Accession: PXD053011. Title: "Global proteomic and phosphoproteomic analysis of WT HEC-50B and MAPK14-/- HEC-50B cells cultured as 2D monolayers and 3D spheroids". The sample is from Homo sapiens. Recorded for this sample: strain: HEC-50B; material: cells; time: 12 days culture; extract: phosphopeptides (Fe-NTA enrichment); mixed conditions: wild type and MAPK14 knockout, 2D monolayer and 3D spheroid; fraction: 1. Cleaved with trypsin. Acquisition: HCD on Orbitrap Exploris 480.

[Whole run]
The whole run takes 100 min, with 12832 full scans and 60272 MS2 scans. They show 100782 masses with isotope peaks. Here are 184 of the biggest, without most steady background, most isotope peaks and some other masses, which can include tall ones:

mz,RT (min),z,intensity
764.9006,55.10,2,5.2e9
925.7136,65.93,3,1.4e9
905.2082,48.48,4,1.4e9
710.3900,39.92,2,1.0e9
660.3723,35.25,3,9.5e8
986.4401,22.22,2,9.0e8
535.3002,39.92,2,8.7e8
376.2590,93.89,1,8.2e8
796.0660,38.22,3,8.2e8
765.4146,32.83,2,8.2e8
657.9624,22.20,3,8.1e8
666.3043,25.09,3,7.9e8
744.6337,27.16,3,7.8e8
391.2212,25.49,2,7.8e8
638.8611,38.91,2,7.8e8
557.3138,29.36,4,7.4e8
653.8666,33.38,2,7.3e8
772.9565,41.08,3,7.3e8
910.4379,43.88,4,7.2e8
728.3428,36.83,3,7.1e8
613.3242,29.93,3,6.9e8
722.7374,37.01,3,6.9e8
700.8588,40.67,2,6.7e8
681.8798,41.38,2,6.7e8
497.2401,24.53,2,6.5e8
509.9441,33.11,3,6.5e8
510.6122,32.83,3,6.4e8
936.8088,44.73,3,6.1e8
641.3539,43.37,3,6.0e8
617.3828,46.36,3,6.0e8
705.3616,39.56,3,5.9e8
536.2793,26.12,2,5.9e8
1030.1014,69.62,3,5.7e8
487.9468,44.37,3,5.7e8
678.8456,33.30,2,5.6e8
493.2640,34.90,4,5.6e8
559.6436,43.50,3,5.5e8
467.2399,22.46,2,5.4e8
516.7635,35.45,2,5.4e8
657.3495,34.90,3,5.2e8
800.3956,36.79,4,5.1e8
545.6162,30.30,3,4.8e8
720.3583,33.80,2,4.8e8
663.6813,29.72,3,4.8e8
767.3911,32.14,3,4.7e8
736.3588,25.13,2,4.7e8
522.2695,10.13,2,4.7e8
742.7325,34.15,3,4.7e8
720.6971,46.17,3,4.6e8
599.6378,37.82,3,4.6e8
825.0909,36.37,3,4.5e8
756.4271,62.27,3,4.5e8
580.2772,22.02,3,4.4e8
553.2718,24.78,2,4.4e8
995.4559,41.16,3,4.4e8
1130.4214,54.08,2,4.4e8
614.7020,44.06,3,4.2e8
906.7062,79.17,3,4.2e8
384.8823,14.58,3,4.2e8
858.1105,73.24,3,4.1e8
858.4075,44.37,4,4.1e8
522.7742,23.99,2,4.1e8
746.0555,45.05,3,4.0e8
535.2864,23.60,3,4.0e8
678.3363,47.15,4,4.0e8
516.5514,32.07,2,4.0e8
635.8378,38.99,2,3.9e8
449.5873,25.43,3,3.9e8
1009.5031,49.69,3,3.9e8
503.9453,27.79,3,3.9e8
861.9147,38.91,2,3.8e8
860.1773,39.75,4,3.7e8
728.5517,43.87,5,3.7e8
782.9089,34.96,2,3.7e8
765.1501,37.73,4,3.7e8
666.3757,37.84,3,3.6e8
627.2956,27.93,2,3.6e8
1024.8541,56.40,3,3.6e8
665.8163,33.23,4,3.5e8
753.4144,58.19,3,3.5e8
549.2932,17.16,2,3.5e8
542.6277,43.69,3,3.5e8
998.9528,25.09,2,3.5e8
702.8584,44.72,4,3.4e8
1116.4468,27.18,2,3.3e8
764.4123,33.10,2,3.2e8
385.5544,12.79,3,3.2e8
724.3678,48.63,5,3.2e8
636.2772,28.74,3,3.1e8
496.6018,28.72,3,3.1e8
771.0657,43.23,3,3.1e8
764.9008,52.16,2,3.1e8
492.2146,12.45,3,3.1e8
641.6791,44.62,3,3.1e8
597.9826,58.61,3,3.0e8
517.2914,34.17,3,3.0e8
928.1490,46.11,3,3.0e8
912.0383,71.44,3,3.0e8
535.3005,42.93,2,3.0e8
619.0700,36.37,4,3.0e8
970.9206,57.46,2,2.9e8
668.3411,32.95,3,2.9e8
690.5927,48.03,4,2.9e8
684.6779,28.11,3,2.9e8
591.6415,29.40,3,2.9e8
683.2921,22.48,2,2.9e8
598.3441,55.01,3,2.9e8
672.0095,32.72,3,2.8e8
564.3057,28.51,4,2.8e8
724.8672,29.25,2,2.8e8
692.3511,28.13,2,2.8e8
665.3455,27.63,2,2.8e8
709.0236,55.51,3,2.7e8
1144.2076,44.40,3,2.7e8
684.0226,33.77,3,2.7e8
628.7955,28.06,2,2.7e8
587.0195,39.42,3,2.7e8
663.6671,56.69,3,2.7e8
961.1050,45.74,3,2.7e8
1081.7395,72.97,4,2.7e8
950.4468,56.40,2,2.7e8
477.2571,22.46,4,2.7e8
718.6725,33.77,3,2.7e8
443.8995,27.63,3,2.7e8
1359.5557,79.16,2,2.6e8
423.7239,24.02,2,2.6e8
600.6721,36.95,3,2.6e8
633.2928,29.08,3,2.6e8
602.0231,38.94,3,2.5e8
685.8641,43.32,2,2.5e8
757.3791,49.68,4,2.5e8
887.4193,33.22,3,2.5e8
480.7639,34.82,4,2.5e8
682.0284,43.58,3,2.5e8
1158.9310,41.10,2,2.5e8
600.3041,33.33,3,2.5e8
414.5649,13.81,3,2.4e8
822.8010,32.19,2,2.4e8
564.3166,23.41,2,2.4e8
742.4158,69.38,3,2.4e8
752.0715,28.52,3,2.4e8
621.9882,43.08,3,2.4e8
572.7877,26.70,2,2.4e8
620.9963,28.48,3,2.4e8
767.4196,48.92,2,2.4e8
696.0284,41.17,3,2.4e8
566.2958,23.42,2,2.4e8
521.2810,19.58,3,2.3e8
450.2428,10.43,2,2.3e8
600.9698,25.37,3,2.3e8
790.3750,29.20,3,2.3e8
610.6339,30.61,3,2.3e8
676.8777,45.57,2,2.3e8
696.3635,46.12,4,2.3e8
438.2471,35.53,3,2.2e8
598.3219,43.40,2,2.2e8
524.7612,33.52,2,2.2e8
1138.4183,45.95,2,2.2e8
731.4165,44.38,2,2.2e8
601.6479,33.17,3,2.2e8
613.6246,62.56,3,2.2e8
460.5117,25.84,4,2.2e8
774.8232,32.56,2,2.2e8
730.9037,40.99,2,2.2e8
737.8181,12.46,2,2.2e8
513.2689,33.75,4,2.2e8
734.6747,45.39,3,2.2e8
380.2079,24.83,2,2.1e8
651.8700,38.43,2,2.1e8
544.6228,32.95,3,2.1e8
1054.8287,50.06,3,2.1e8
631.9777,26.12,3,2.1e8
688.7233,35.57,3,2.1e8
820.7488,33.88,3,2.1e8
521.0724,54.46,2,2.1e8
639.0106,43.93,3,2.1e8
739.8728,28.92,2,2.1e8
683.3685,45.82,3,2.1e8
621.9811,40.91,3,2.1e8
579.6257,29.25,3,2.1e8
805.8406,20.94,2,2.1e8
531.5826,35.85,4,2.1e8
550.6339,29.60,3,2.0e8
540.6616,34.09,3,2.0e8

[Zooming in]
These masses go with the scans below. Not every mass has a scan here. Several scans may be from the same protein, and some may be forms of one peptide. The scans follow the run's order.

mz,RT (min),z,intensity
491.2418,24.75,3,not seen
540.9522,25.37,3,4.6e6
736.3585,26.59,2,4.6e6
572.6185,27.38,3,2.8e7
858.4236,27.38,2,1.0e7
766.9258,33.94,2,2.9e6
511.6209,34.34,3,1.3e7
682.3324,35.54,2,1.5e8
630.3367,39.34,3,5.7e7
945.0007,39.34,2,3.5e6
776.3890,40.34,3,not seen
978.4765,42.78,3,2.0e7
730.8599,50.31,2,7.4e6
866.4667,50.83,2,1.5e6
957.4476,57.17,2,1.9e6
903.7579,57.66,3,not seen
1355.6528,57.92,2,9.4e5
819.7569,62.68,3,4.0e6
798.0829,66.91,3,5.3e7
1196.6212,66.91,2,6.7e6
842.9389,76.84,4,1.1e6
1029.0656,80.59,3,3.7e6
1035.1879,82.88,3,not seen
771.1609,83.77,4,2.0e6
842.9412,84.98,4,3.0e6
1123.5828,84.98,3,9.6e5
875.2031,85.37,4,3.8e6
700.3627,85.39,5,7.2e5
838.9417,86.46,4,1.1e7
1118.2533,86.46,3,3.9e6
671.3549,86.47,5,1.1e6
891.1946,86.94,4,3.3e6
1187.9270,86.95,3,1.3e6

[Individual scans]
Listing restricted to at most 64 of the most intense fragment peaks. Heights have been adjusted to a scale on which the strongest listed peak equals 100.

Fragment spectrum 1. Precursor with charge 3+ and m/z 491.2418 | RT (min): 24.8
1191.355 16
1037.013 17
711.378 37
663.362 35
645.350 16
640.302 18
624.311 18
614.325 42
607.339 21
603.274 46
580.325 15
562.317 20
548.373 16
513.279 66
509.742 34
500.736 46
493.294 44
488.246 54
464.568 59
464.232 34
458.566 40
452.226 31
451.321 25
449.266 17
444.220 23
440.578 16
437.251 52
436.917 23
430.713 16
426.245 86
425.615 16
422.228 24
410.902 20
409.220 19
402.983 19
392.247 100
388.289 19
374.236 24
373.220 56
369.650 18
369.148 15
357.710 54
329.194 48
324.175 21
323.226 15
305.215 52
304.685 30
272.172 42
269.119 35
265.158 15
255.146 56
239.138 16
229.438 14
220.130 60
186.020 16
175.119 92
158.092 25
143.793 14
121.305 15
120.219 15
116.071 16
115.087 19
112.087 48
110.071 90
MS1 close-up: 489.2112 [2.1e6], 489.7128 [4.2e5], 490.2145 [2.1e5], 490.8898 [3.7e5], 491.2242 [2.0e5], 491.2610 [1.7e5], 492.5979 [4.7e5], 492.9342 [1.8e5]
Fragment annotation:
- y1, 175.119
- y2, 272.172
- y3, 329.194
- y4, 426.245
- y5, 513.279
- y6, 614.325
- y7, 711.378
- b1, 392.247
- b2, 493.294
- b3, 580.325
- y1-NH3, 158.092
- y2-NH3, 255.146
- y4-NH3, 409.220
- b3-H2O, 562.317
- b4-H3PO4, 663.362
- immonium R-NH3, 112.087
- tag ion, 305.215
Putative peptide: [TMTpro]-STST[Phospho]PTSPGPR - very likely or [TMTpro]-STS[Phospho]TPTSPGPR - long shot
Protein: Ataxin-2-like protein (ATXN2L, Q8WWM7)

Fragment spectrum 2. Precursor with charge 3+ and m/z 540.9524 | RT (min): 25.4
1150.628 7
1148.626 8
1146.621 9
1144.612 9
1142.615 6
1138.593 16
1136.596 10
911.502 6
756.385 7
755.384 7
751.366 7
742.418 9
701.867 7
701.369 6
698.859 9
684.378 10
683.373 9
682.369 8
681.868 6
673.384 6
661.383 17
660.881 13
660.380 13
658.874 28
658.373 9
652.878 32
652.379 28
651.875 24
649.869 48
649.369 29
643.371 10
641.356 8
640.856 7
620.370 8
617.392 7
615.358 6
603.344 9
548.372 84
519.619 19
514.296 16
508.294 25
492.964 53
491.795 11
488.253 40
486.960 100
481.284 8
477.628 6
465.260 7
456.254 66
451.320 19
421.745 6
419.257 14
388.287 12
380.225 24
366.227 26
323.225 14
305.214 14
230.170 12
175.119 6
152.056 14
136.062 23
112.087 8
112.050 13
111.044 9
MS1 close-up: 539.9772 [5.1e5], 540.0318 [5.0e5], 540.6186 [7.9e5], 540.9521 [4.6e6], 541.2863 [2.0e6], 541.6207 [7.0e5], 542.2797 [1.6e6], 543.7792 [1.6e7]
Fragment annotation:
- y1, 451.320
- y2, 548.372
- b2, 419.257
- b4, 603.344
- b5²⁺, 380.225
- y3-H3PO4, 617.392
- y7-CH4SO, 1138.593
- b5-NH3, 742.418
- b7-H3PO4²⁺, 488.253
- prec-H3PO4³⁺, 508.294
- prec-CH4SO³⁺, 519.619
- immonium R-NH3, 112.087
- tag ion, 305.214
Putative peptide: [TMTpro]-GGPSRM[Oxidation]S[Phospho]PK[TMTpro] - near certain
Protein: Ataxin-2-like protein (ATXN2L, Q8WWM7)

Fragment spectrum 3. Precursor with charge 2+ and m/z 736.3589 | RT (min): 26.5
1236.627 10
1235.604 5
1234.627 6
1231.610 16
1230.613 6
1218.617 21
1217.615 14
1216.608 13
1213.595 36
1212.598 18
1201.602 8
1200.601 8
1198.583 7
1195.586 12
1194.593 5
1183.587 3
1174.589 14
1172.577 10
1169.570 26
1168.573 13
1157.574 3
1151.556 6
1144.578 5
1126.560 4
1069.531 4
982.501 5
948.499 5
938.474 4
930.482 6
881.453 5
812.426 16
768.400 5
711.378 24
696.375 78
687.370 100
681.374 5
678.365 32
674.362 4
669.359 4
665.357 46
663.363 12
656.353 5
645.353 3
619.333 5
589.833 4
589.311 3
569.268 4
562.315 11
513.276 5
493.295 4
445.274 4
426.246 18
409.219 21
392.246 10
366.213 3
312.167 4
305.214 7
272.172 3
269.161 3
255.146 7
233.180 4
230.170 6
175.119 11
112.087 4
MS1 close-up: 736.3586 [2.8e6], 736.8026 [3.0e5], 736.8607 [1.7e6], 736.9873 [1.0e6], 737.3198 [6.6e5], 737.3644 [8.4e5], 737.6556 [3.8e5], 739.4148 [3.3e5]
The same neutral mass as scan 1, at another charge, but 2 min later. A modification may sit on another residue here, which would move the fragments between the two sites. Recurring here: scan 1's b1, b2, y1, y2, y4, y5 and y7.
Fragment annotation:
- y1, 175.119
- y2, 272.172
- y4, 426.246
- y5, 513.276
- y7, 711.378
- y8, 812.426
- b1, 392.246
- b2, 493.295
- y2-NH3, 255.146
- y3-NH3, 312.167
- y4-NH3, 409.219
- y9-H3PO4, 881.453
- y10-H3PO4, 982.501
- b3-H3PO4, 562.315
- b4-H3PO4, 663.363
- b7-H3PO4, 948.499
- prec-H3PO4²⁺, 687.370
- immonium R-NH3, 112.087
- tag ion, 305.214
Putative peptide: [TMTpro]-STS[Phospho]TPTSPGPR - very likely
Protein: Ataxin-2-like protein (ATXN2L, Q8WWM7)

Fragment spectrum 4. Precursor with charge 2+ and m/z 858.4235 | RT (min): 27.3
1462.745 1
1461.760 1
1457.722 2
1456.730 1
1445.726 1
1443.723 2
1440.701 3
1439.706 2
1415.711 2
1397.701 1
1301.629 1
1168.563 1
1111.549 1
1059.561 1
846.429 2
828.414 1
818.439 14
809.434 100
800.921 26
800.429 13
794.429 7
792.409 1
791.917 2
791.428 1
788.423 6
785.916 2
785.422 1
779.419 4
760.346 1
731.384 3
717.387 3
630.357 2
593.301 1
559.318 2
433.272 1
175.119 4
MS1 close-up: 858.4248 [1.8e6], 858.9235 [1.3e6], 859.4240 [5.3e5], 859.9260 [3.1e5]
Fragment annotation:
- y1, 175.119
- y6, 630.357
- y7, 717.387
- y8, 846.429
- y10, 1059.561
- b1, 433.272
- y8-H2O, 828.414
- y12-H3PO4²⁺, 593.301
- b3-H3PO4, 559.318
- prec-H3PO4²⁺, 809.434
Putative peptide: [TMTpro]-QGS[Phospho]GRESPSLASR - near certain
Protein: Ataxin-2-like protein (ATXN2L, Q8WWM7)

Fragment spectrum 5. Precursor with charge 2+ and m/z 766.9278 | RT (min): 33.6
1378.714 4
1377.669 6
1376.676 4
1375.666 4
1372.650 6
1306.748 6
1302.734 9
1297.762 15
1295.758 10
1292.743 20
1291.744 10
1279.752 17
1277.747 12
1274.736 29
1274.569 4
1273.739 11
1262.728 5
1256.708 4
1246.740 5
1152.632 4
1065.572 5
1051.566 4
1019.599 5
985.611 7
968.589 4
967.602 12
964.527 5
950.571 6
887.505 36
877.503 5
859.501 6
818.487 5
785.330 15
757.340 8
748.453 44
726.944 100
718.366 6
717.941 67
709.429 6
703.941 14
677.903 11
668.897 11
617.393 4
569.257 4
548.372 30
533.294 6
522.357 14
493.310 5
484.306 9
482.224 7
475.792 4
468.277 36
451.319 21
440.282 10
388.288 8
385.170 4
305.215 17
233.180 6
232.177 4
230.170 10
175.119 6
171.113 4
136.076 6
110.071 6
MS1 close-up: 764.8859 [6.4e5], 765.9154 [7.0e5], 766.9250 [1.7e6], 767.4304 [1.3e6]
Fragment annotation:
- y1, 451.319
- y2, 548.372
- y6, 1065.572
- y6²⁺, 533.294
- b1, 468.277
- b4, 818.487
- y3-H3PO4, 617.393
- y6-H3PO4, 967.602
- y6-H3PO4²⁺, 484.306
- b5-H3PO4, 887.505
- a1, 440.282
- prec-H3PO4²⁺, 717.941
- immonium Y, 136.076
- tag ion, 305.215
Putative peptide: [TMTpro]-YPPRS[Phospho]PK[TMTpro] - near certain
Protein: Ataxin-2-like protein (ATXN2L, Q8WWM7)

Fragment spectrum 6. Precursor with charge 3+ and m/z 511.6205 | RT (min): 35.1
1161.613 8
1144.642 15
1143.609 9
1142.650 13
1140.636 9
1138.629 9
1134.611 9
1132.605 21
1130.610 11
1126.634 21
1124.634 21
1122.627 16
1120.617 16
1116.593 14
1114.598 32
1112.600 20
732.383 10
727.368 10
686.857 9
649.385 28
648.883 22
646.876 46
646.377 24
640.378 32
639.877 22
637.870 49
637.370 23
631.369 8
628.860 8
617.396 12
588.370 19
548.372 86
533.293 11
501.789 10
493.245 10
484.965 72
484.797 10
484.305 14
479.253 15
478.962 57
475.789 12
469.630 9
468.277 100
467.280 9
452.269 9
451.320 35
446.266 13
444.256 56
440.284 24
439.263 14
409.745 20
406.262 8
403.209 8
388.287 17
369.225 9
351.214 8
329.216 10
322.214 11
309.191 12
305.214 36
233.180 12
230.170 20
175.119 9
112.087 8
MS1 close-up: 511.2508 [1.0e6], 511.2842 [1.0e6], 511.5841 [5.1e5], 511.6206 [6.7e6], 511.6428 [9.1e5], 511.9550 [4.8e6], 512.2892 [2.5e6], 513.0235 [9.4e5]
The same neutral mass as scan 5, at another charge, but 2 min later. Recurring here: scan 5's b1, y1, y2 and y6²⁺.
Fragment annotation:
- y1, 451.320
- y2, 548.372
- y6²⁺, 533.293
- b1, 468.277
- b4²⁺, 409.745
- b5²⁺, 493.245
- y3-H3PO4, 617.396
- y6-H3PO4²⁺, 484.305
- b5-H3PO4²⁺, 444.256
- a1, 440.284
- prec-H3PO4³⁺, 478.962
- int. PPR, 351.214
- immonium R-NH3, 112.087
- tag ion, 305.214
Putative peptide: [TMTpro]-YPPRS[Phospho]PK[TMTpro] - near certain
Protein: Ataxin-2-like protein (ATXN2L, Q8WWM7)

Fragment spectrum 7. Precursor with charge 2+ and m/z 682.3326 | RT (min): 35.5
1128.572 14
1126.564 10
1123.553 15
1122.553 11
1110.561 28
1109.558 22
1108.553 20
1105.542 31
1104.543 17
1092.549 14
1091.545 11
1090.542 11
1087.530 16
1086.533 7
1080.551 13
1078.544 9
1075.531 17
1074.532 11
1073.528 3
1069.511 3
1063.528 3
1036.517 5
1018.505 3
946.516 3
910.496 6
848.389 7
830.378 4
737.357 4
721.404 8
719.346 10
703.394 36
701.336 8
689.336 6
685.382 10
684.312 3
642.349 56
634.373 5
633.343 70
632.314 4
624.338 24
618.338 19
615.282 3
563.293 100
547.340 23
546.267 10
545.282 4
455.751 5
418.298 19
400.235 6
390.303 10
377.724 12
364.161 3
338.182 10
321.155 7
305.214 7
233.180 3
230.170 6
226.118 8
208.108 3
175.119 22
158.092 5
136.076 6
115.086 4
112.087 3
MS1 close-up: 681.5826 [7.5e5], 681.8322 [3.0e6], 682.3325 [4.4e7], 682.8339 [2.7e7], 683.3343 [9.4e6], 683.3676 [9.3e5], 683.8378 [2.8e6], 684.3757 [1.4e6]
Fragment annotation:
- y1, 175.119
- y2, 338.182
- y4, 563.293
- b1, 418.298
- b2, 547.340
- b3, 634.373
- y1-NH3, 158.092
- y2-NH3, 321.155
- y4-H2O, 545.282
- y4-NH3, 546.267
- y5-H3PO4, 632.314
- y6-H3PO4, 719.346
- y7-H3PO4, 848.389
- b4-H3PO4, 703.394
- a1, 390.303
- prec-H3PO4²⁺, 633.343
- int. PQ, 226.118
- immonium R-NH3, 112.087
- immonium Y, 136.076
- tag ion, 305.214
Putative peptide: [TMTpro]-IESS[Phospho]PQYR - near certain
Protein: Ataxin-2-like protein (ATXN2L, Q8WWM7)

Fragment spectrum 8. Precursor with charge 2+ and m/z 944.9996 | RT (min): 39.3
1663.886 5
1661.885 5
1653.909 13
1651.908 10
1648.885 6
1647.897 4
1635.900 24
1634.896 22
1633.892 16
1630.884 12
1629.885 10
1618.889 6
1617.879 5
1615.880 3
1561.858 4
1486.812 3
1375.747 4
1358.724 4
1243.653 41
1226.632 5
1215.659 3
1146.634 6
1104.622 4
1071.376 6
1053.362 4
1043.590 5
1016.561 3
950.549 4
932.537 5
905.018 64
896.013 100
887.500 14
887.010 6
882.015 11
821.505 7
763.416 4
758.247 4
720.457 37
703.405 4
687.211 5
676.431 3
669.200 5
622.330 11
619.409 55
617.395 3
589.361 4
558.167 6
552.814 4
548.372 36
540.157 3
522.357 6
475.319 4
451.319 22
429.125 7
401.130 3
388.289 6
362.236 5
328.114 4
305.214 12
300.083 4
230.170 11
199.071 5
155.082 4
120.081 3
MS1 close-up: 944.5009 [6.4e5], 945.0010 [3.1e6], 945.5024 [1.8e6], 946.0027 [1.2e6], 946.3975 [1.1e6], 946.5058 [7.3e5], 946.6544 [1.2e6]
Fragment annotation:
- y1, 451.319
- y2, 548.372
- b1, 362.236
- b2, 475.319
- b3, 589.361
- b5, 703.405
- b8, 1043.590
- y3-H3PO4, 617.395
- b10-H3PO4, 1243.653
- b10-H3PO4²⁺, 622.330
- prec-H3PO4²⁺, 896.013
- tag ion, 305.214
Putative peptide: [TMTpro]-GINGGPSRMS[Phospho]PK[TMTpro] - near certain
Protein: Ataxin-2-like protein (ATXN2L, Q8WWM7)

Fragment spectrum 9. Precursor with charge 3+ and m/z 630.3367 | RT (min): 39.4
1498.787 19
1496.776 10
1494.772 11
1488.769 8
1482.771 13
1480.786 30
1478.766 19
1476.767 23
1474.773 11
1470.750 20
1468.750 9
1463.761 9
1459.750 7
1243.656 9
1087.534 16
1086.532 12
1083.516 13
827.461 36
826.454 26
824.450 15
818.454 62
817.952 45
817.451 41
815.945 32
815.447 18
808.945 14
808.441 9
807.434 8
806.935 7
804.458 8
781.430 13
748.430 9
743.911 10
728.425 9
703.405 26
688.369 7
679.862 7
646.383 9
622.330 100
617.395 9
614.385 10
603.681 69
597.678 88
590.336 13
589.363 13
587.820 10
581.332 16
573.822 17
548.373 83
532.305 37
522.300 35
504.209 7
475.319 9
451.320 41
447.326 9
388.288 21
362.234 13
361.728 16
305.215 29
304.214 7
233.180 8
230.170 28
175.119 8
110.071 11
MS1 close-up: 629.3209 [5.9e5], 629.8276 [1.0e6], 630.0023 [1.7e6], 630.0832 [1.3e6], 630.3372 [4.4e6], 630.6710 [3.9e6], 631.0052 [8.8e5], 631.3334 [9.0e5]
Same neutral mass as scan 8, in a different charge state and at about the same time. Shared peaks include scan 8's b1, b2, b3, b5, y1 and y2.
Fragment annotation:
- y1, 451.320
- y2, 548.373
- b1, 362.234
- b2, 475.319
- b3, 589.363
- b4, 646.383
- b5, 703.405
- b8²⁺, 522.300
- b9²⁺, 587.820
- y3-H3PO4, 617.395
- y4-H3PO4, 748.430
- b10-H3PO4, 1243.656
- b10-H3PO4²⁺, 622.330
- a2, 447.326
- prec-H3PO4³⁺, 597.678
- tag ion, 305.215
Putative peptide: [TMTpro]-GINGGPSRMS[Phospho]PK[TMTpro] - near certain
Protein: Ataxin-2-like protein (ATXN2L, Q8WWM7)

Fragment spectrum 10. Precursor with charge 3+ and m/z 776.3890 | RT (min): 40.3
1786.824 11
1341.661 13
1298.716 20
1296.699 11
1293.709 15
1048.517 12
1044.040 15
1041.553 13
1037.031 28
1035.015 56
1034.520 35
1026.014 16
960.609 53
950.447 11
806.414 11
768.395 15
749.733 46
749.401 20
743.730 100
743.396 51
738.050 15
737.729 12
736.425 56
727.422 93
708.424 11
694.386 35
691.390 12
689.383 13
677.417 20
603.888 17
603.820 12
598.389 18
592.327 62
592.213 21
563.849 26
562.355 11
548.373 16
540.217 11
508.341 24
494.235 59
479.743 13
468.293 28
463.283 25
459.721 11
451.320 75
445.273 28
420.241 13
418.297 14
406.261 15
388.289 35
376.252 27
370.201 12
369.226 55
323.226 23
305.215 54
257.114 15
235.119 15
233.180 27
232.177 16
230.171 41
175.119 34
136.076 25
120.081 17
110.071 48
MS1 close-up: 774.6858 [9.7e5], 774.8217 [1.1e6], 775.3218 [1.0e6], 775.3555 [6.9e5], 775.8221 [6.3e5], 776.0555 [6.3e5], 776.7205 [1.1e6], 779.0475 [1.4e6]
Fragment annotation:
- y1, 175.119
- y3, 369.226
- y4, 468.293
- y6, 694.386
- y7²⁺, 563.849
- y10²⁺, 743.396
- b1, 376.252
- b2, 463.283
- b2-H2O, 445.273
- tag ion, 305.215
Putative peptide: [TMTpro]-ASPNS[Phospho]DEDK[TMTpro]PEVPPR isolated at M+1 - toss-up or [TMTpro]-ASPN[Deamidated]S[Phospho]DEDK[TMTpro]PEVPPR - toss-up or [TMTpro]-AS[Phospho]PNSDEDK[TMTpro]PEVPPR isolated at M+1 - long shot
Protein: ERBB receptor feedback inhibitor 1 (ERRFI1, Q9UJM3)

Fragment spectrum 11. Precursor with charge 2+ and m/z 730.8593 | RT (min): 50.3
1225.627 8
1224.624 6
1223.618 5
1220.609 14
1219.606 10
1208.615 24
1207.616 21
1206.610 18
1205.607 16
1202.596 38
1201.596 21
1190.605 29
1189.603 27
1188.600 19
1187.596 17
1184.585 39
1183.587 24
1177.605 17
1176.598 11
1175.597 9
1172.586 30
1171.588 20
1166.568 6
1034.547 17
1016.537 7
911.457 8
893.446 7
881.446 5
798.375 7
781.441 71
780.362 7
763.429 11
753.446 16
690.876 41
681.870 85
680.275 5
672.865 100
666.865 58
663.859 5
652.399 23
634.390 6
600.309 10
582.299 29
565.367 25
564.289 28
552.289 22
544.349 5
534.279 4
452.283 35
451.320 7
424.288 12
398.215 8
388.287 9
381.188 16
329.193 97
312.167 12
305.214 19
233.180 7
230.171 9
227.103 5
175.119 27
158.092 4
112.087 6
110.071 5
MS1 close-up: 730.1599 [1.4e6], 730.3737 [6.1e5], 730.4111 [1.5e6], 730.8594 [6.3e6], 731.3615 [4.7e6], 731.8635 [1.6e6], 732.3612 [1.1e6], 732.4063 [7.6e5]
Fragment annotation:
- y1, 175.119
- y3, 329.193
- y6, 680.275
- b1, 452.283
- b2, 565.367
- b3, 652.399
- b4, 781.441
- y1-NH3, 158.092
- y3-NH3, 312.167
- y4-H3PO4, 398.215
- y6-H3PO4, 582.299
- y8-H3PO4, 798.375
- y9-H3PO4, 911.457
- b3-H2O, 634.390
- b4-H2O, 763.429
- b7-H3PO4, 1034.547
- a1, 424.288
- a4, 753.446
- prec-H3PO4²⁺, 681.870
- immonium R-NH3, 112.087
- tag ion, 305.214
Putative peptide: [TMTpro]-FLSEPSS[Phospho]PGR - very likely
Protein: Protein virilizer homolog (VIRMA, Q69YN4)

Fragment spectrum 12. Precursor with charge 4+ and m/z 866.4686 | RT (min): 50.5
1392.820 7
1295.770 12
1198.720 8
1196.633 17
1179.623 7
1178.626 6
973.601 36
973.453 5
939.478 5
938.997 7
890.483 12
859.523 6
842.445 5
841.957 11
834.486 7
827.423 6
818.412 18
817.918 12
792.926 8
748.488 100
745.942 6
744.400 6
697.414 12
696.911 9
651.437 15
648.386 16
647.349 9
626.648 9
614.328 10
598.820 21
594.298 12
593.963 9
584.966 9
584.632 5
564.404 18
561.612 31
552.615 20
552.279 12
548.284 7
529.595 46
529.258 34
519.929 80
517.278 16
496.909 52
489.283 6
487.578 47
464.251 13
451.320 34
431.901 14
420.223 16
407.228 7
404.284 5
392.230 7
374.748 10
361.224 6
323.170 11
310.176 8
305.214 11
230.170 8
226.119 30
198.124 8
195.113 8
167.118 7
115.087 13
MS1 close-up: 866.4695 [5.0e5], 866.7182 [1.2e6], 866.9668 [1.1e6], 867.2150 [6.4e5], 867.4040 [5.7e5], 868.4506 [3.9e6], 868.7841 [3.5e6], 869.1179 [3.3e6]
Fragment annotation:
- y1, 451.320
- y2, 564.404
- y3, 651.437
- y4, 748.488
- y4²⁺, 374.748
- y6, 973.601
- y8, 1198.720
- y9, 1295.770
- y9²⁺, 648.386
- y10, 1392.820
- y10²⁺, 696.911
- b1, 404.284
- b10³⁺, 496.909
- b11³⁺, 529.258
- b12³⁺, 561.612
- b13³⁺, 593.963
- y5-NH3, 859.523
- b8-H3PO4, 1196.633
- b8-H3PO4²⁺, 598.820
- b9-H3PO4²⁺, 647.349
- b11-H3PO4²⁺, 744.400
- b12-H3PO4²⁺, 792.926
- int. PP-CO, 167.118
- int. PP, 195.113
- int. PQ-CO, 198.124
- int. PQ, 226.119
- int. PPQ, 323.170
- int. PPPQ, 420.223
- int. PPPPQ, 517.278
- int. PPQPQ, 548.284
- int. PPPPPQ, 614.328
- tag ion, 305.214
- b11³⁺ M+1, 529.595
- b13³⁺ M+1, 594.298
- y10²⁺ M+1, 697.414
Putative peptide: [TMTpro]-VISHDRDS[Phospho]PPPPPPPPPPPQPQPSLK[TMTpro] - toss-up or [TMTpro]-VIS[Phospho]HDRDSPPPPPPPPPPPQPQPSLK[TMTpro] - toss-up
Protein: Protein virilizer homolog (VIRMA, Q69YN4)

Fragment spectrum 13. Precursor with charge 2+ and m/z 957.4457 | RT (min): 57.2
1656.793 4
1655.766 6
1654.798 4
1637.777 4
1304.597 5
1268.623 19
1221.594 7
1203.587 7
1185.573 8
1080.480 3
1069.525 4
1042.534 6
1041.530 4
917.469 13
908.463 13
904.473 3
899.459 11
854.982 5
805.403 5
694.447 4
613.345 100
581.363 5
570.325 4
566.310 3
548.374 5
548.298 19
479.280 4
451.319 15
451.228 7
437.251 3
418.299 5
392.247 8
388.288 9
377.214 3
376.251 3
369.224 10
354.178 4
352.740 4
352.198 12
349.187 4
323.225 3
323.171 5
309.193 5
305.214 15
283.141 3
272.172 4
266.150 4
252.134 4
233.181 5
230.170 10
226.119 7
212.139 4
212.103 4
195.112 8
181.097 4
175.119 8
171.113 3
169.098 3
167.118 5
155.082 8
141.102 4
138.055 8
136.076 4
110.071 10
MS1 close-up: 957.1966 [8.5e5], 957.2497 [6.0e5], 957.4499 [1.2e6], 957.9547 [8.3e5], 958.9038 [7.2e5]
Fragment annotation:
- y1, 175.119
- y2, 272.172
- y3, 369.224
- y5, 613.345
- y9, 1042.534
- y11, 1268.623
- b1, 392.247
- b2, 479.280
- y3-NH3, 352.198
- b3-H3PO4, 548.298
- b9-H3PO4, 1203.587
- prec-H3PO4²⁺, 908.463
- int. PP-CO, 167.118
- int. PP, 195.112
- tag ion, 305.214
Putative peptide: [TMTpro]-SSS[Phospho]PENSLDPFPPR - very likely
Protein: Ataxin-2-like protein (ATXN2L, Q8WWM7)

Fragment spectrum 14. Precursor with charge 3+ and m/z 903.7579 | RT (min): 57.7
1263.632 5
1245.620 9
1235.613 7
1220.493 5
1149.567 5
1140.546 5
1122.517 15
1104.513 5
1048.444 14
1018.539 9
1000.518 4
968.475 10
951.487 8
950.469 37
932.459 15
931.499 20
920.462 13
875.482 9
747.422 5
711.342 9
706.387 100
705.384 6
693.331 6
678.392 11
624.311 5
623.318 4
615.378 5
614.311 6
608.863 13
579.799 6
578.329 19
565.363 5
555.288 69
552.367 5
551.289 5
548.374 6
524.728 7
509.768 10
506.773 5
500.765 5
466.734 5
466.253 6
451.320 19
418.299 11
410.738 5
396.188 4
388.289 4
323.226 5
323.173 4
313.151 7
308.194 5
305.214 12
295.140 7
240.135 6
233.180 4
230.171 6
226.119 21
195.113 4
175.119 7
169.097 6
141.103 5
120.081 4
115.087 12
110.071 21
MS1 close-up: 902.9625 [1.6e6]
Fragment annotation:
- y1, 175.119
- y5, 555.288
- y10, 1048.444
- y10²⁺, 524.728
- y12, 1220.493
- b1, 418.299
- b2, 578.329
- b3, 706.387
- b5, 931.499
- b6, 1018.539
- b9, 1263.632
- y6-H3PO4, 624.311
- y7-H3PO4, 711.342
- y10-H3PO4, 950.469
- y12-H3PO4, 1122.517
- b6-H2O, 1000.518
- b9-H2O, 1245.620
- a3, 678.392
- int. PA-CO, 141.103
- int. PA, 169.097
- int. PP, 195.113
- int. QP, 226.119
- int. PAA, 240.135
- int. PQS-H2O, 295.140
- int. PQS, 313.151
- tag ion, 305.214
Putative peptide: [TMTpro]-LC[Carbamidomethyl]QPQSTGSLLGDPAASS[Phospho]PPGER - very likely
Protein: RNA polymerase II elongation factor ELL (ELL, P55199)

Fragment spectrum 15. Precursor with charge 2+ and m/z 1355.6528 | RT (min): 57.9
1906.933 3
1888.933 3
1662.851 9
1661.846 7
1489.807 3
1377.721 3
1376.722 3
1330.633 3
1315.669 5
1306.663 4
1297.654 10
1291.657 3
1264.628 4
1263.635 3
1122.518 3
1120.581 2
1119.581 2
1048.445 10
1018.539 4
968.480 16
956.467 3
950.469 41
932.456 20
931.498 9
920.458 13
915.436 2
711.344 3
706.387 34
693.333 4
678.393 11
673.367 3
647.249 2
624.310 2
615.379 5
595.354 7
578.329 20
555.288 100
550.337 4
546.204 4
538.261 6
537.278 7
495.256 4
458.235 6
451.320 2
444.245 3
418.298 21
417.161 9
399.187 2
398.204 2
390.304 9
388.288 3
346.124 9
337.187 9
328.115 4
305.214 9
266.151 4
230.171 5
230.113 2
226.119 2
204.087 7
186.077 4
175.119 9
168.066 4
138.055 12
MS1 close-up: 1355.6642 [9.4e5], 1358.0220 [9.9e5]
Fragment annotation:
- y1, 175.119
- y4, 458.235
- y5, 555.288
- y10, 1048.445
- b1, 418.298
- b2, 578.329
- b3, 706.387
- b5, 931.498
- b6, 1018.539
- b7, 1119.581
- b9, 1263.635
- b10, 1376.722
- b11, 1489.807
- b13, 1661.846
- y5-H2O, 537.278
- y5-NH3, 538.261
- y6-H3PO4, 624.310
- y7-H3PO4, 711.344
- y10-H3PO4, 950.469
- y12-H3PO4, 1122.518
- a1, 390.304
- a2, 550.337
- a3, 678.393
- int. QP, 226.119
- int. AAS, 230.113
- tag ion, 305.214
- b7 M+1, 1120.581
- b9 M+1, 1264.628
- b10 M+1, 1377.721
- b13 M+1, 1662.851
Putative peptide: [TMTpro]-LC[Carbamidomethyl]QPQSTGSLLGDPAASS[Phospho]PPGER isolated at M+1 - near certain
Protein: RNA polymerase II elongation factor ELL (ELL, P55199)

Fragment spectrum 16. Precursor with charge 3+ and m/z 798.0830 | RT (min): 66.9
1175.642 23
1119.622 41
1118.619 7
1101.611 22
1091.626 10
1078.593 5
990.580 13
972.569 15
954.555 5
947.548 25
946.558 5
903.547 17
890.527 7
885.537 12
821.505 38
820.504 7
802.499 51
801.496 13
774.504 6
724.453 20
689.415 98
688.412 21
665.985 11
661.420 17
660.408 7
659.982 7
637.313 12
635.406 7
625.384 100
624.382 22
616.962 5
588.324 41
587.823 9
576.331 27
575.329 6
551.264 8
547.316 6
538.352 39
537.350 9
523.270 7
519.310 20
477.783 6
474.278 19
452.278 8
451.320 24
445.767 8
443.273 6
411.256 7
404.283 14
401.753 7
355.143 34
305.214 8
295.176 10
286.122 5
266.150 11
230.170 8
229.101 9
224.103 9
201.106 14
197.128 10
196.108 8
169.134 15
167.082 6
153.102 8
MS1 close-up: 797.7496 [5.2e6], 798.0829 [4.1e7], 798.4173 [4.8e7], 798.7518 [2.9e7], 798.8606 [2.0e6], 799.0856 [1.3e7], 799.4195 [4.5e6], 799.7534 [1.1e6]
Fragment annotation:
- y1, 451.320
- y2, 538.352
- y3, 625.384
- y4, 724.453
- y5, 821.505
- y5²⁺, 411.256
- y7²⁺, 523.270
- y9²⁺, 637.313
- b1, 404.283
- b2, 519.310
- b3, 576.331
- b4, 689.415
- b5, 802.499
- b6, 903.547
- b7, 990.580
- b8, 1119.622
- y6-H3PO4, 890.527
- y6-H3PO4²⁺, 445.767
- y7-H3PO4, 947.548
- y7-H3PO4²⁺, 474.278
- y8-H3PO4, 1078.593
- y9-H3PO4, 1175.642
- y9-H3PO4²⁺, 588.324
- b6-H2O, 885.537
- b7-H2O, 972.569
- b8-H2O, 1101.611
- a4, 661.420
- a5, 774.504
- a8, 1091.626
- int. PV-CO, 169.134
- int. PV, 197.128
- int. PM-CO, 201.106
- int. PM, 229.101
- int. PMG, 286.122
- tag ion, 305.214
Putative peptide: [TMTpro]-VDGLLTSEPMGS[Phospho]PVSSK[TMTpro] - near certain
Protein: Ataxin-2-like protein (ATXN2L, Q8WWM7)

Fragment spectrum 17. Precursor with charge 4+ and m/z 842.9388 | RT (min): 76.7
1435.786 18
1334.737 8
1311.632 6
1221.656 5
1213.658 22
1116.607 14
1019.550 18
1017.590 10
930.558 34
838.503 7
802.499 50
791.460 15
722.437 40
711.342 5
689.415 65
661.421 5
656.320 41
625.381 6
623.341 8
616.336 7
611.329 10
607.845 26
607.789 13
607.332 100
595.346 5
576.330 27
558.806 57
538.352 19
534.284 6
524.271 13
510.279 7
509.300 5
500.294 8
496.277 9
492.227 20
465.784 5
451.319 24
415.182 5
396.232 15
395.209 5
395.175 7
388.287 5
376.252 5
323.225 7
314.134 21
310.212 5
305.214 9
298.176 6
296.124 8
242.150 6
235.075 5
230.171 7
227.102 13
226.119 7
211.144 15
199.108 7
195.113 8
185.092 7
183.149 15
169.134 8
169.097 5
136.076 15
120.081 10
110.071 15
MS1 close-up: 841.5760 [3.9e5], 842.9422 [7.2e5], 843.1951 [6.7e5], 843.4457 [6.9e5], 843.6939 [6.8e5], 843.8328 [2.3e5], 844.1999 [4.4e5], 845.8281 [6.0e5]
Fragment annotation:
- y1, 451.319
- y2, 538.352
- y3, 625.381
- y4, 722.437
- y8²⁺, 607.789
- y9, 1311.632
- y9²⁺, 656.320
- b1, 376.252
- b3, 576.330
- b4, 689.415
- b5, 802.499
- b6, 930.558
- b7, 1017.590
- b9, 1221.656
- b10, 1334.737
- b11, 1435.786
- y5-H3PO4, 791.460
- y5-H3PO4²⁺, 396.232
- y7-H3PO4, 1019.550
- y7-H3PO4²⁺, 510.279
- y8-H3PO4, 1116.607
- y8-H3PO4²⁺, 558.806
- y9-H3PO4, 1213.658
- y9-H3PO4²⁺, 607.332
- a4, 661.421
- int. PI-CO, 183.149
- int. SP, 185.092
- int. PP, 195.113
- int. TP, 199.108
- int. PI, 211.144
- int. PE, 227.102
- int. SM[Oxidation], 235.075
- int. LQ, 242.150
- int. PES-H2O, 296.124
- int. SPI, 298.176
- int. PIV, 310.212
- int. PES, 314.134
- int. TPES, 415.182
- int. PESPI, 524.271
- int. PESPIV, 623.341
- tag ion, 305.214
Putative peptide: [TMTpro]-AEALLQSM[Oxidation]GLTPESPIVPPPMS[Phospho]PSSK[TMTpro] - near certain
Protein: Isoform 2B of Cytoplasmic dynein 1 intermediate chain 2 (DYNC1I2, Q13409-2)

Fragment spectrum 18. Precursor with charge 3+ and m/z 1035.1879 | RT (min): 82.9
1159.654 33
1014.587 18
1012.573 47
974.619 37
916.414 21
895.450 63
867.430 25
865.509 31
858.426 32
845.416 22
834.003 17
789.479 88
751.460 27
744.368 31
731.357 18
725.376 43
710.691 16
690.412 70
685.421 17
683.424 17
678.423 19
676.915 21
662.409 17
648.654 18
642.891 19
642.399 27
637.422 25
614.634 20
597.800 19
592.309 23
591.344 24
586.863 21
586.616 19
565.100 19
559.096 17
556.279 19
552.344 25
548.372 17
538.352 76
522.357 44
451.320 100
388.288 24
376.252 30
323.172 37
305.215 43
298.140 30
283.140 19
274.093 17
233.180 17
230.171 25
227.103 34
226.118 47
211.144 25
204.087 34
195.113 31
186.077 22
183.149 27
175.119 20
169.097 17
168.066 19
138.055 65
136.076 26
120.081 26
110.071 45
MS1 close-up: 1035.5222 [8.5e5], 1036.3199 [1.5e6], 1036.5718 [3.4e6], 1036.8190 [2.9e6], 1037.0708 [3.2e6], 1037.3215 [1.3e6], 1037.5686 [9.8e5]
Fragment annotation:
- y1, 451.320
- y2, 538.352
- y3, 637.422
- y4, 751.460
- y5, 865.509
- y6, 1012.573
- y7, 1159.654
- b1, 376.252
- b4, 725.376
- b13²⁺, 916.414
- b6-H3PO4, 895.450
- b13-H3PO4²⁺, 867.430
- immonium H, 110.071
- immonium F, 120.081
- immonium Y, 136.076
- tag ion, 305.215
Putative peptide: [TMTpro]-AYGETS[Phospho]PHTFQLDLFFNNVSK[TMTpro] - very likely or [TMTpro]-AYGET[Phospho]SPHTFQLDLFFNNVSK[TMTpro] - long shot
Protein: Protein virilizer homolog (VIRMA, Q69YN4)

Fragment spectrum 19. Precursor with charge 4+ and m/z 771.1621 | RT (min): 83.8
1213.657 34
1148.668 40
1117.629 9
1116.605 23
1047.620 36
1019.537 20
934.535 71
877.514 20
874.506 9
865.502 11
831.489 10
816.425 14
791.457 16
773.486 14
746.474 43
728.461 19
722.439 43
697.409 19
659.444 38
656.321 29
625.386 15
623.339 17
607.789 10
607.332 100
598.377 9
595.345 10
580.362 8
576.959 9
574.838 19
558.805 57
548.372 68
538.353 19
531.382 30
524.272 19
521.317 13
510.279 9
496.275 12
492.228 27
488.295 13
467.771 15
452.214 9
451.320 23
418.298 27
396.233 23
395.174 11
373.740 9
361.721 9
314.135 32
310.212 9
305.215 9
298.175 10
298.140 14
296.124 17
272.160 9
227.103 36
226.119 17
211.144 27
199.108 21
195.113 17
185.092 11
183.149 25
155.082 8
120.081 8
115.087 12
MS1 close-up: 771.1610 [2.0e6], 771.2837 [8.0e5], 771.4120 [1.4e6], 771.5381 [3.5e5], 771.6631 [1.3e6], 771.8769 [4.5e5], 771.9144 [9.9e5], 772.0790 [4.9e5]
Relative to scan 17, the neutral mass is about 287.11 Da lighter. Shared peaks include scan 17's y1, y2, y3, y4, y8²⁺ and y9²⁺. Moved by the same mass: that scan's b9 to 934.535 (b6 here), b10 to 1047.620 (b7 here), b11 to 1148.668 (b8 here).
Fragment annotation:
- y1, 451.320
- y2, 538.353
- y3, 625.386
- y4, 722.439
- y4²⁺, 361.721
- y8²⁺, 607.789
- y9²⁺, 656.321
- b1, 418.298
- b2, 531.382
- b3, 659.444
- b4, 746.474
- b5, 877.514
- b6, 934.535
- b7, 1047.620
- b8, 1148.668
- y5-H3PO4, 791.457
- y5-H3PO4²⁺, 396.233
- y7-H3PO4²⁺, 510.279
- y8-H3PO4, 1116.605
- y8-H3PO4²⁺, 558.805
- y9-H3PO4, 1213.657
- y9-H3PO4²⁺, 607.332
- b4-H2O, 728.461
- int. PI-CO, 183.149
- int. SP, 185.092
- int. PP, 195.113
- int. TP, 199.108
- int. PI, 211.144
- int. PE, 227.103
- int. GLT, 272.160
- int. PES-H2O, 296.124
- int. SPI, 298.175
- int. PIV, 310.212
- int. PES, 314.135
- int. PESPI, 524.272
- int. PESPIV, 623.339
- tag ion, 305.215
Putative peptide: [TMTpro]-LLQSMGLTPESPIVPPPMS[Phospho]PSSK[TMTpro] - near certain
Protein: Isoform 2B of Cytoplasmic dynein 1 intermediate chain 2 (DYNC1I2, Q13409-2)

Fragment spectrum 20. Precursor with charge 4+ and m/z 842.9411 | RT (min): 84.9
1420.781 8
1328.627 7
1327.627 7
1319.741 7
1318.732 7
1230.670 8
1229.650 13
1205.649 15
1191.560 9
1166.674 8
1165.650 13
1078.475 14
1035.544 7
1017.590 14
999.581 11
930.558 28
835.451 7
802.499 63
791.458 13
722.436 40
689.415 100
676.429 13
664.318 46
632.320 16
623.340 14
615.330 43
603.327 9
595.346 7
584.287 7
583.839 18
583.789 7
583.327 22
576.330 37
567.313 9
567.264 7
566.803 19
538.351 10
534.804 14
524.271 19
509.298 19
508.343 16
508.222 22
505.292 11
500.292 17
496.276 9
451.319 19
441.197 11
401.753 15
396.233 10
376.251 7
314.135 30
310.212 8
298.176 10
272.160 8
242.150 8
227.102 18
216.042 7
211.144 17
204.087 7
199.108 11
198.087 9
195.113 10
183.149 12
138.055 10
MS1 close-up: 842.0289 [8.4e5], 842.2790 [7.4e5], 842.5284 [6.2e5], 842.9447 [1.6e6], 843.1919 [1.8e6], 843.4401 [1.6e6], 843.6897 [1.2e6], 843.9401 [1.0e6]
Same precursor as scan 17, but 8 min later. A modification may sit on another residue here, which would move the fragments between the two sites. Recurring here: that scan's b3, b4, b5, b6, b7, y1, y2 and y4.
Fragment annotation:
- y1, 451.319
- y2, 538.351
- y4, 722.436
- y7²⁺, 567.264
- y9, 1327.627
- y9²⁺, 664.318
- b1, 376.251
- b2, 505.292
- b3, 576.330
- b4, 689.415
- b5, 802.499
- b6, 930.558
- b7, 1017.590
- b9, 1205.649
- b10, 1318.732
- y5-H3PO4, 791.458
- y5-H3PO4²⁺, 396.233
- y7-H3PO4, 1035.544
- y8-H3PO4²⁺, 566.803
- y9-H3PO4, 1229.650
- y9-H3PO4²⁺, 615.330
- y9-CH4SO²⁺, 632.320
- b7-H2O, 999.581
- int. PI-CO, 183.149
- int. PP, 195.113
- int. TP, 199.108
- int. PI, 211.144
- int. PE, 227.102
- int. LQ, 242.150
- int. GLT, 272.160
- int. SPI, 298.176
- int. PIV, 310.212
- int. PES, 314.135
- int. PESPI, 524.271
- int. PESPIV, 623.340
- b10 M+1, 1319.741
- y9 M+1, 1328.627
Putative peptide: [TMTpro]-AEALLQSMGLTPESPIVPPPM[Oxidation]S[Phospho]PSSK[TMTpro] - near certain
Protein: Isoform 2B of Cytoplasmic dynein 1 intermediate chain 2 (DYNC1I2, Q13409-2)

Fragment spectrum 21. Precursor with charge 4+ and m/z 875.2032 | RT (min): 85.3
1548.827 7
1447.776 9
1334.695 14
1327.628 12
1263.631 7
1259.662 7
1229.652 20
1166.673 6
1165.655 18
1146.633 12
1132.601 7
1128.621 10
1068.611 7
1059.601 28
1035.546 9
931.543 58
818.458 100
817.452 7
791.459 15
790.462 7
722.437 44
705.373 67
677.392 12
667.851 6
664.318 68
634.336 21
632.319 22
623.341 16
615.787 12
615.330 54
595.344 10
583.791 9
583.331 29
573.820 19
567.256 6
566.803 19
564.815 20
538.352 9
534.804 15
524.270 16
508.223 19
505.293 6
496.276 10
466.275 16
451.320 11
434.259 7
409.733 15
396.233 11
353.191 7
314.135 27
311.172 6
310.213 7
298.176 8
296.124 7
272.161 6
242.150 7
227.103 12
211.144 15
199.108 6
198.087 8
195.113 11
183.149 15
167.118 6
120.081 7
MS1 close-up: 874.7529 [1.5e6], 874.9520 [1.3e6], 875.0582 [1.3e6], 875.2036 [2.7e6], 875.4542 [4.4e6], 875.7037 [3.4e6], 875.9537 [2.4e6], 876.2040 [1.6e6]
Compared with scan 20, this peptide measures about 129.05 Da heavier. The peaks in common include that scan's y1, y2, y4, y9 and y9²⁺. Shifted by that mass: that scan's b1 to 505.293 (b2 here), b2 to 634.336 (b3 here), b3 to 705.373 (b4 here), b4 to 818.458 (b5 here), b5 to 931.543 (b6 here).
Fragment annotation:
- y1, 451.320
- y2, 538.352
- y4, 722.437
- y8²⁺, 615.787
- y9, 1327.628
- y9²⁺, 664.318
- b1, 434.259
- b2, 505.293
- b3, 634.336
- b4, 705.373
- b5, 818.458
- b6, 931.543
- b7, 1059.601
- b8, 1146.633
- b10, 1334.695
- b11, 1447.776
- b12, 1548.827
- y5-H3PO4, 791.459
- y5-H3PO4²⁺, 396.233
- y7-H3PO4, 1035.546
- y8-H3PO4, 1132.601
- y8-H3PO4²⁺, 566.803
- y8-CH4SO²⁺, 583.791
- y9-H3PO4, 1229.652
- y9-CH4SO, 1263.631
- y9-H3PO4²⁺, 615.330
- y9-CH4SO²⁺, 632.319
- b8-H2O, 1128.621
- b9-H2O, 1259.662
- a5, 790.462
- int. PP-CO, 167.118
- int. PI-CO, 183.149
- int. PP, 195.113
- int. TP, 199.108
- int. PI, 211.144
- int. PE, 227.103
- int. LQ, 242.150
- int. GLT, 272.161
- int. PES-H2O, 296.124
- int. SPI, 298.176
- int. PIV, 310.213
- int. PES, 314.135
- int. PESPI, 524.270
- int. PESPIV, 623.341
Putative peptide: [TMTpro]-EAEALLQSMGLTPESPIVPPPM[Oxidation]S[Phospho]PSSK[TMTpro] - near certain
Protein: Isoform 2B of Cytoplasmic dynein 1 intermediate chain 2 (DYNC1I2, Q13409-2)

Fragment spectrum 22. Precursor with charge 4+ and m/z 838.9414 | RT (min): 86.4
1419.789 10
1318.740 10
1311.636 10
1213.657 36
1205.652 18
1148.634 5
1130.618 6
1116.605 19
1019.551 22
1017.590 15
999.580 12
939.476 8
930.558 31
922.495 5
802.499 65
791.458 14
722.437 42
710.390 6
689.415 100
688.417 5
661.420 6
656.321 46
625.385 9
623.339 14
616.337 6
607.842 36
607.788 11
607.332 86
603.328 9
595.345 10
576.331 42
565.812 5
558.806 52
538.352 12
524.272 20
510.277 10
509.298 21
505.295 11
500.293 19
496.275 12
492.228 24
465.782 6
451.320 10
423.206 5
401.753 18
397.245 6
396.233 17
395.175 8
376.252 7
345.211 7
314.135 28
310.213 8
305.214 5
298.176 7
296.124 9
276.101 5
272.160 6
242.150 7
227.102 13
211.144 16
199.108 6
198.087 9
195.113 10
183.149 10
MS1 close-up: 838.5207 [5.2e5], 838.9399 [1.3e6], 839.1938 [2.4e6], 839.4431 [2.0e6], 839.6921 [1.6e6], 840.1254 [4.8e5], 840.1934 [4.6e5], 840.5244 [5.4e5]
Compared with scan 17, the neutral mass is about 15.99 Da lighter. Recurring here: that scan's b7, y1, y2, y3, y4, y8²⁺, y9 and y9²⁺. Moved by the same mass: scan 17's b9 to 1205.652, b10 to 1318.740, b11 to 1419.789.
Fragment annotation:
- y1, 451.320
- y2, 538.352
- y3, 625.385
- y4, 722.437
- y8²⁺, 607.788
- y9, 1311.636
- y9²⁺, 656.321
- b1, 376.252
- b2, 505.295
- b3, 576.331
- b4, 689.415
- b5, 802.499
- b6, 930.558
- b7, 1017.590
- b8, 1148.634
- b9, 1205.652
- b10, 1318.740
- b11, 1419.789
- y5-H3PO4, 791.458
- y5-H3PO4²⁺, 396.233
- y6-H3PO4, 922.495
- y7-H3PO4, 1019.551
- y7-H3PO4²⁺, 510.277
- y8-H3PO4, 1116.605
- y8-H3PO4²⁺, 558.806
- y9-H3PO4, 1213.657
- y9-H3PO4²⁺, 607.332
- b7-H2O, 999.580
- b8-H2O, 1130.618
- a4, 661.420
- int. PI-CO, 183.149
- int. PP, 195.113
- int. TP, 199.108
- int. PI, 211.144
- int. PE, 227.102
- int. LQ, 242.150
- int. GLT, 272.160
- int. SMG, 276.101
- int. PES-H2O, 296.124
- int. SPI, 298.176
- int. PIV, 310.213
- int. PES, 314.135
- int. SPIV, 397.245
- int. PPPM, 423.206
- int. PESPI, 524.272
- int. PESPIV, 623.339
- tag ion, 305.214
Putative peptide: [TMTpro]-AEALLQSMGLTPESPIVPPPMS[Phospho]PSSK[TMTpro] - near certain
Protein: Isoform 2B of Cytoplasmic dynein 1 intermediate chain 2 (DYNC1I2, Q13409-2)

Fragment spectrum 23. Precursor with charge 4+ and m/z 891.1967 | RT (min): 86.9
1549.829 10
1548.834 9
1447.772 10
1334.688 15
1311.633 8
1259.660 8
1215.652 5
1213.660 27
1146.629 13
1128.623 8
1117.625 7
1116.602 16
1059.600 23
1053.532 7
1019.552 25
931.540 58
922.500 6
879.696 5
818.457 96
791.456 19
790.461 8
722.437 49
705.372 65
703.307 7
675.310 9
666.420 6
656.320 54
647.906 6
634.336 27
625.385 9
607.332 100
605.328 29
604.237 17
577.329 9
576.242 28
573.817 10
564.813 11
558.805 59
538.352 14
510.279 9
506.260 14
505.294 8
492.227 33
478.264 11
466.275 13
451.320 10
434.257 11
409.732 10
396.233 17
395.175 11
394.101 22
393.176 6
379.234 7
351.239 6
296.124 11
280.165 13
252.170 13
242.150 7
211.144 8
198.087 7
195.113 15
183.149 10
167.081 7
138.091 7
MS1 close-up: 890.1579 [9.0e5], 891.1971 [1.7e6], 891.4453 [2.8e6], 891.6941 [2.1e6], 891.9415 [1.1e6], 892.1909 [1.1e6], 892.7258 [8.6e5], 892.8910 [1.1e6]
Relative to scan 21, the neutral mass is about 63.97 Da heavier. The peaks in common include that scan's b7, b8, b10, b11, b12, y1, y2 and y4.
Fragment annotation:
- y1, 451.320
- y2, 538.352
- y3, 625.385
- y4, 722.437
- y9, 1311.633
- y9²⁺, 656.320
- b1, 434.257
- b2, 505.294
- b3, 634.336
- b4, 705.372
- b5, 818.457
- b6, 931.540
- b7, 1059.600
- b8, 1146.629
- b10, 1334.688
- b11, 1447.772
- b12, 1548.834
- y5-H3PO4, 791.456
- y5-H3PO4²⁺, 396.233
- y6-H3PO4, 922.500
- y7-H3PO4, 1019.552
- y7-H3PO4²⁺, 510.279
- y8-H3PO4, 1116.602
- y8-H3PO4²⁺, 558.805
- y9-H3PO4, 1213.660
- y9-H3PO4²⁺, 607.332
- b8-H2O, 1128.623
- b9-H2O, 1259.660
- a5, 790.461
- int. PI-CO, 183.149
- int. PP, 195.113
- int. PI, 211.144
- int. LQ, 242.150
- int. PES[Phospho], 394.101
- int. PES[Phospho]PI, 604.237
- int. PES[Phospho]PIV, 703.307
- b12 M+1, 1549.829
Putative peptide: [TMTpro]-EAEALLQSMGLTPES[Phospho]PIVPPPMS[Phospho]PSSK[TMTpro] - very likely or [TMTpro]-EAEALLQSMGLT[Phospho]PESPIVPPPMS[Phospho]PSSK[TMTpro] - long shot
Protein: Isoform 2B of Cytoplasmic dynein 1 intermediate chain 2 (DYNC1I2, Q13409-2)

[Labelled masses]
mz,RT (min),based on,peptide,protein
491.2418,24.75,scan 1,[TMTpro]-STST[Phospho]PTSPGPR (site uncertain),ATXN2L
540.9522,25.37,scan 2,[TMTpro]-GGPSRM[Oxidation]S[Phospho]PK[TMTpro],ATXN2L
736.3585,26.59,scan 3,[TMTpro]-STS[Phospho]TPTSPGPR,ATXN2L
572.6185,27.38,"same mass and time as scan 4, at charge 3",[TMTpro]-QGS[Phospho]GRESPSLASR,ATXN2L
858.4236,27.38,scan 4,[TMTpro]-QGS[Phospho]GRESPSLASR,ATXN2L
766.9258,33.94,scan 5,[TMTpro]-YPPRS[Phospho]PK[TMTpro],ATXN2L
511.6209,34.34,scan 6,[TMTpro]-YPPRS[Phospho]PK[TMTpro],ATXN2L
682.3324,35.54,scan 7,[TMTpro]-IESS[Phospho]PQYR,ATXN2L
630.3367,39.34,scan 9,[TMTpro]-GINGGPSRMS[Phospho]PK[TMTpro],ATXN2L
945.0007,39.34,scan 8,[TMTpro]-GINGGPSRMS[Phospho]PK[TMTpro],ATXN2L
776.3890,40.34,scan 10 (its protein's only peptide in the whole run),[TMTpro]-ASPNS[Phospho]DEDK[TMTpro]PEVPPR isolated at M+1 (modification uncertain),ERRFI1 (rests on one peptide)
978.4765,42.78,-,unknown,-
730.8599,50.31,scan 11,[TMTpro]-FLSEPSS[Phospho]PGR,VIRMA
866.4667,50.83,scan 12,[TMTpro]-VISHDRDS[Phospho]PPPPPPPPPPPQPQPSLK[TMTpro] (site uncertain),VIRMA
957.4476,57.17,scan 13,[TMTpro]-SSS[Phospho]PENSLDPFPPR,ATXN2L
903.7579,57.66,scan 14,[TMTpro]-LC[Carbamidomethyl]QPQSTGSLLGDPAASS[Phospho]PPGER,ELL
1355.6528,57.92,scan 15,[TMTpro]-LC[Carbamidomethyl]QPQSTGSLLGDPAASS[Phospho]PPGER isolated at M+1,ELL
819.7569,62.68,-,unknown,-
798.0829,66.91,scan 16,[TMTpro]-VDGLLTSEPMGS[Phospho]PVSSK[TMTpro],ATXN2L
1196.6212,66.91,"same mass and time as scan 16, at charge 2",[TMTpro]-VDGLLTSEPMGS[Phospho]PVSSK[TMTpro],ATXN2L
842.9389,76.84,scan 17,[TMTpro]-AEALLQSM[Oxidation]GLTPESPIVPPPMS[Phospho]PSSK[TMTpro],DYNC1I2
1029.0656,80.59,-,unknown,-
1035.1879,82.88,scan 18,[TMTpro]-AYGETS[Phospho]PHTFQLDLFFNNVSK[TMTpro] (site uncertain),VIRMA
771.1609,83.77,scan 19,[TMTpro]-LLQSMGLTPESPIVPPPMS[Phospho]PSSK[TMTpro],DYNC1I2
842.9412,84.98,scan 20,[TMTpro]-AEALLQSMGLTPESPIVPPPM[Oxidation]S[Phospho]PSSK[TMTpro],DYNC1I2
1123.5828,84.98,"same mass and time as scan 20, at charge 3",[TMTpro]-AEALLQSMGLTPESPIVPPPM[Oxidation]S[Phospho]PSSK[TMTpro],DYNC1I2
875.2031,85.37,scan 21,[TMTpro]-EAEALLQSMGLTPESPIVPPPM[Oxidation]S[Phospho]PSSK[TMTpro],DYNC1I2
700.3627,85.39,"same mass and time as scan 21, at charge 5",[TMTpro]-EAEALLQSMGLTPESPIVPPPM[Oxidation]S[Phospho]PSSK[TMTpro],DYNC1I2
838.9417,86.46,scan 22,[TMTpro]-AEALLQSMGLTPESPIVPPPMS[Phospho]PSSK[TMTpro],DYNC1I2
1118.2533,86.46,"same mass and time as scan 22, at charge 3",[TMTpro]-AEALLQSMGLTPESPIVPPPMS[Phospho]PSSK[TMTpro],DYNC1I2
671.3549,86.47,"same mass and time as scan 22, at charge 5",[TMTpro]-AEALLQSMGLTPESPIVPPPMS[Phospho]PSSK[TMTpro],DYNC1I2
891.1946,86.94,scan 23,[TMTpro]-EAEALLQSMGLTPES[Phospho]PIVPPPMS[Phospho]PSSK[TMTpro] (site uncertain),DYNC1I2
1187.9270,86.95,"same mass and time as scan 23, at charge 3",[TMTpro]-EAEALLQSMGLTPES[Phospho]PIVPPPMS[Phospho]PSSK[TMTpro] (site uncertain),DYNC1I2

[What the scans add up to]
- Scans 1, 2, 3, 4, 5, 6, 7, 8, 9, 13 and 16: 8 peptides of Ataxin-2-like protein (ATXN2L, Q8WWM7). These scans cover residues 303-310, 333-345, 400-411, 445-451, 557-570, 583-599 and 678-688 of its 1075 residues.
- Scans 11, 12 and 18: 3 peptides of Protein virilizer homolog (VIRMA, Q69YN4). These scans cover residues 58-78, 131-156 and 1573-1582 of its 1812 residues.
- Scans 17, 19, 20, 21, 22 and 23: 3 peptides of Isoform 2B of Cytoplasmic dynein 1 intermediate chain 2 (DYNC1I2, Q13409-2). These scans cover residues 59-85 of its 632 residues.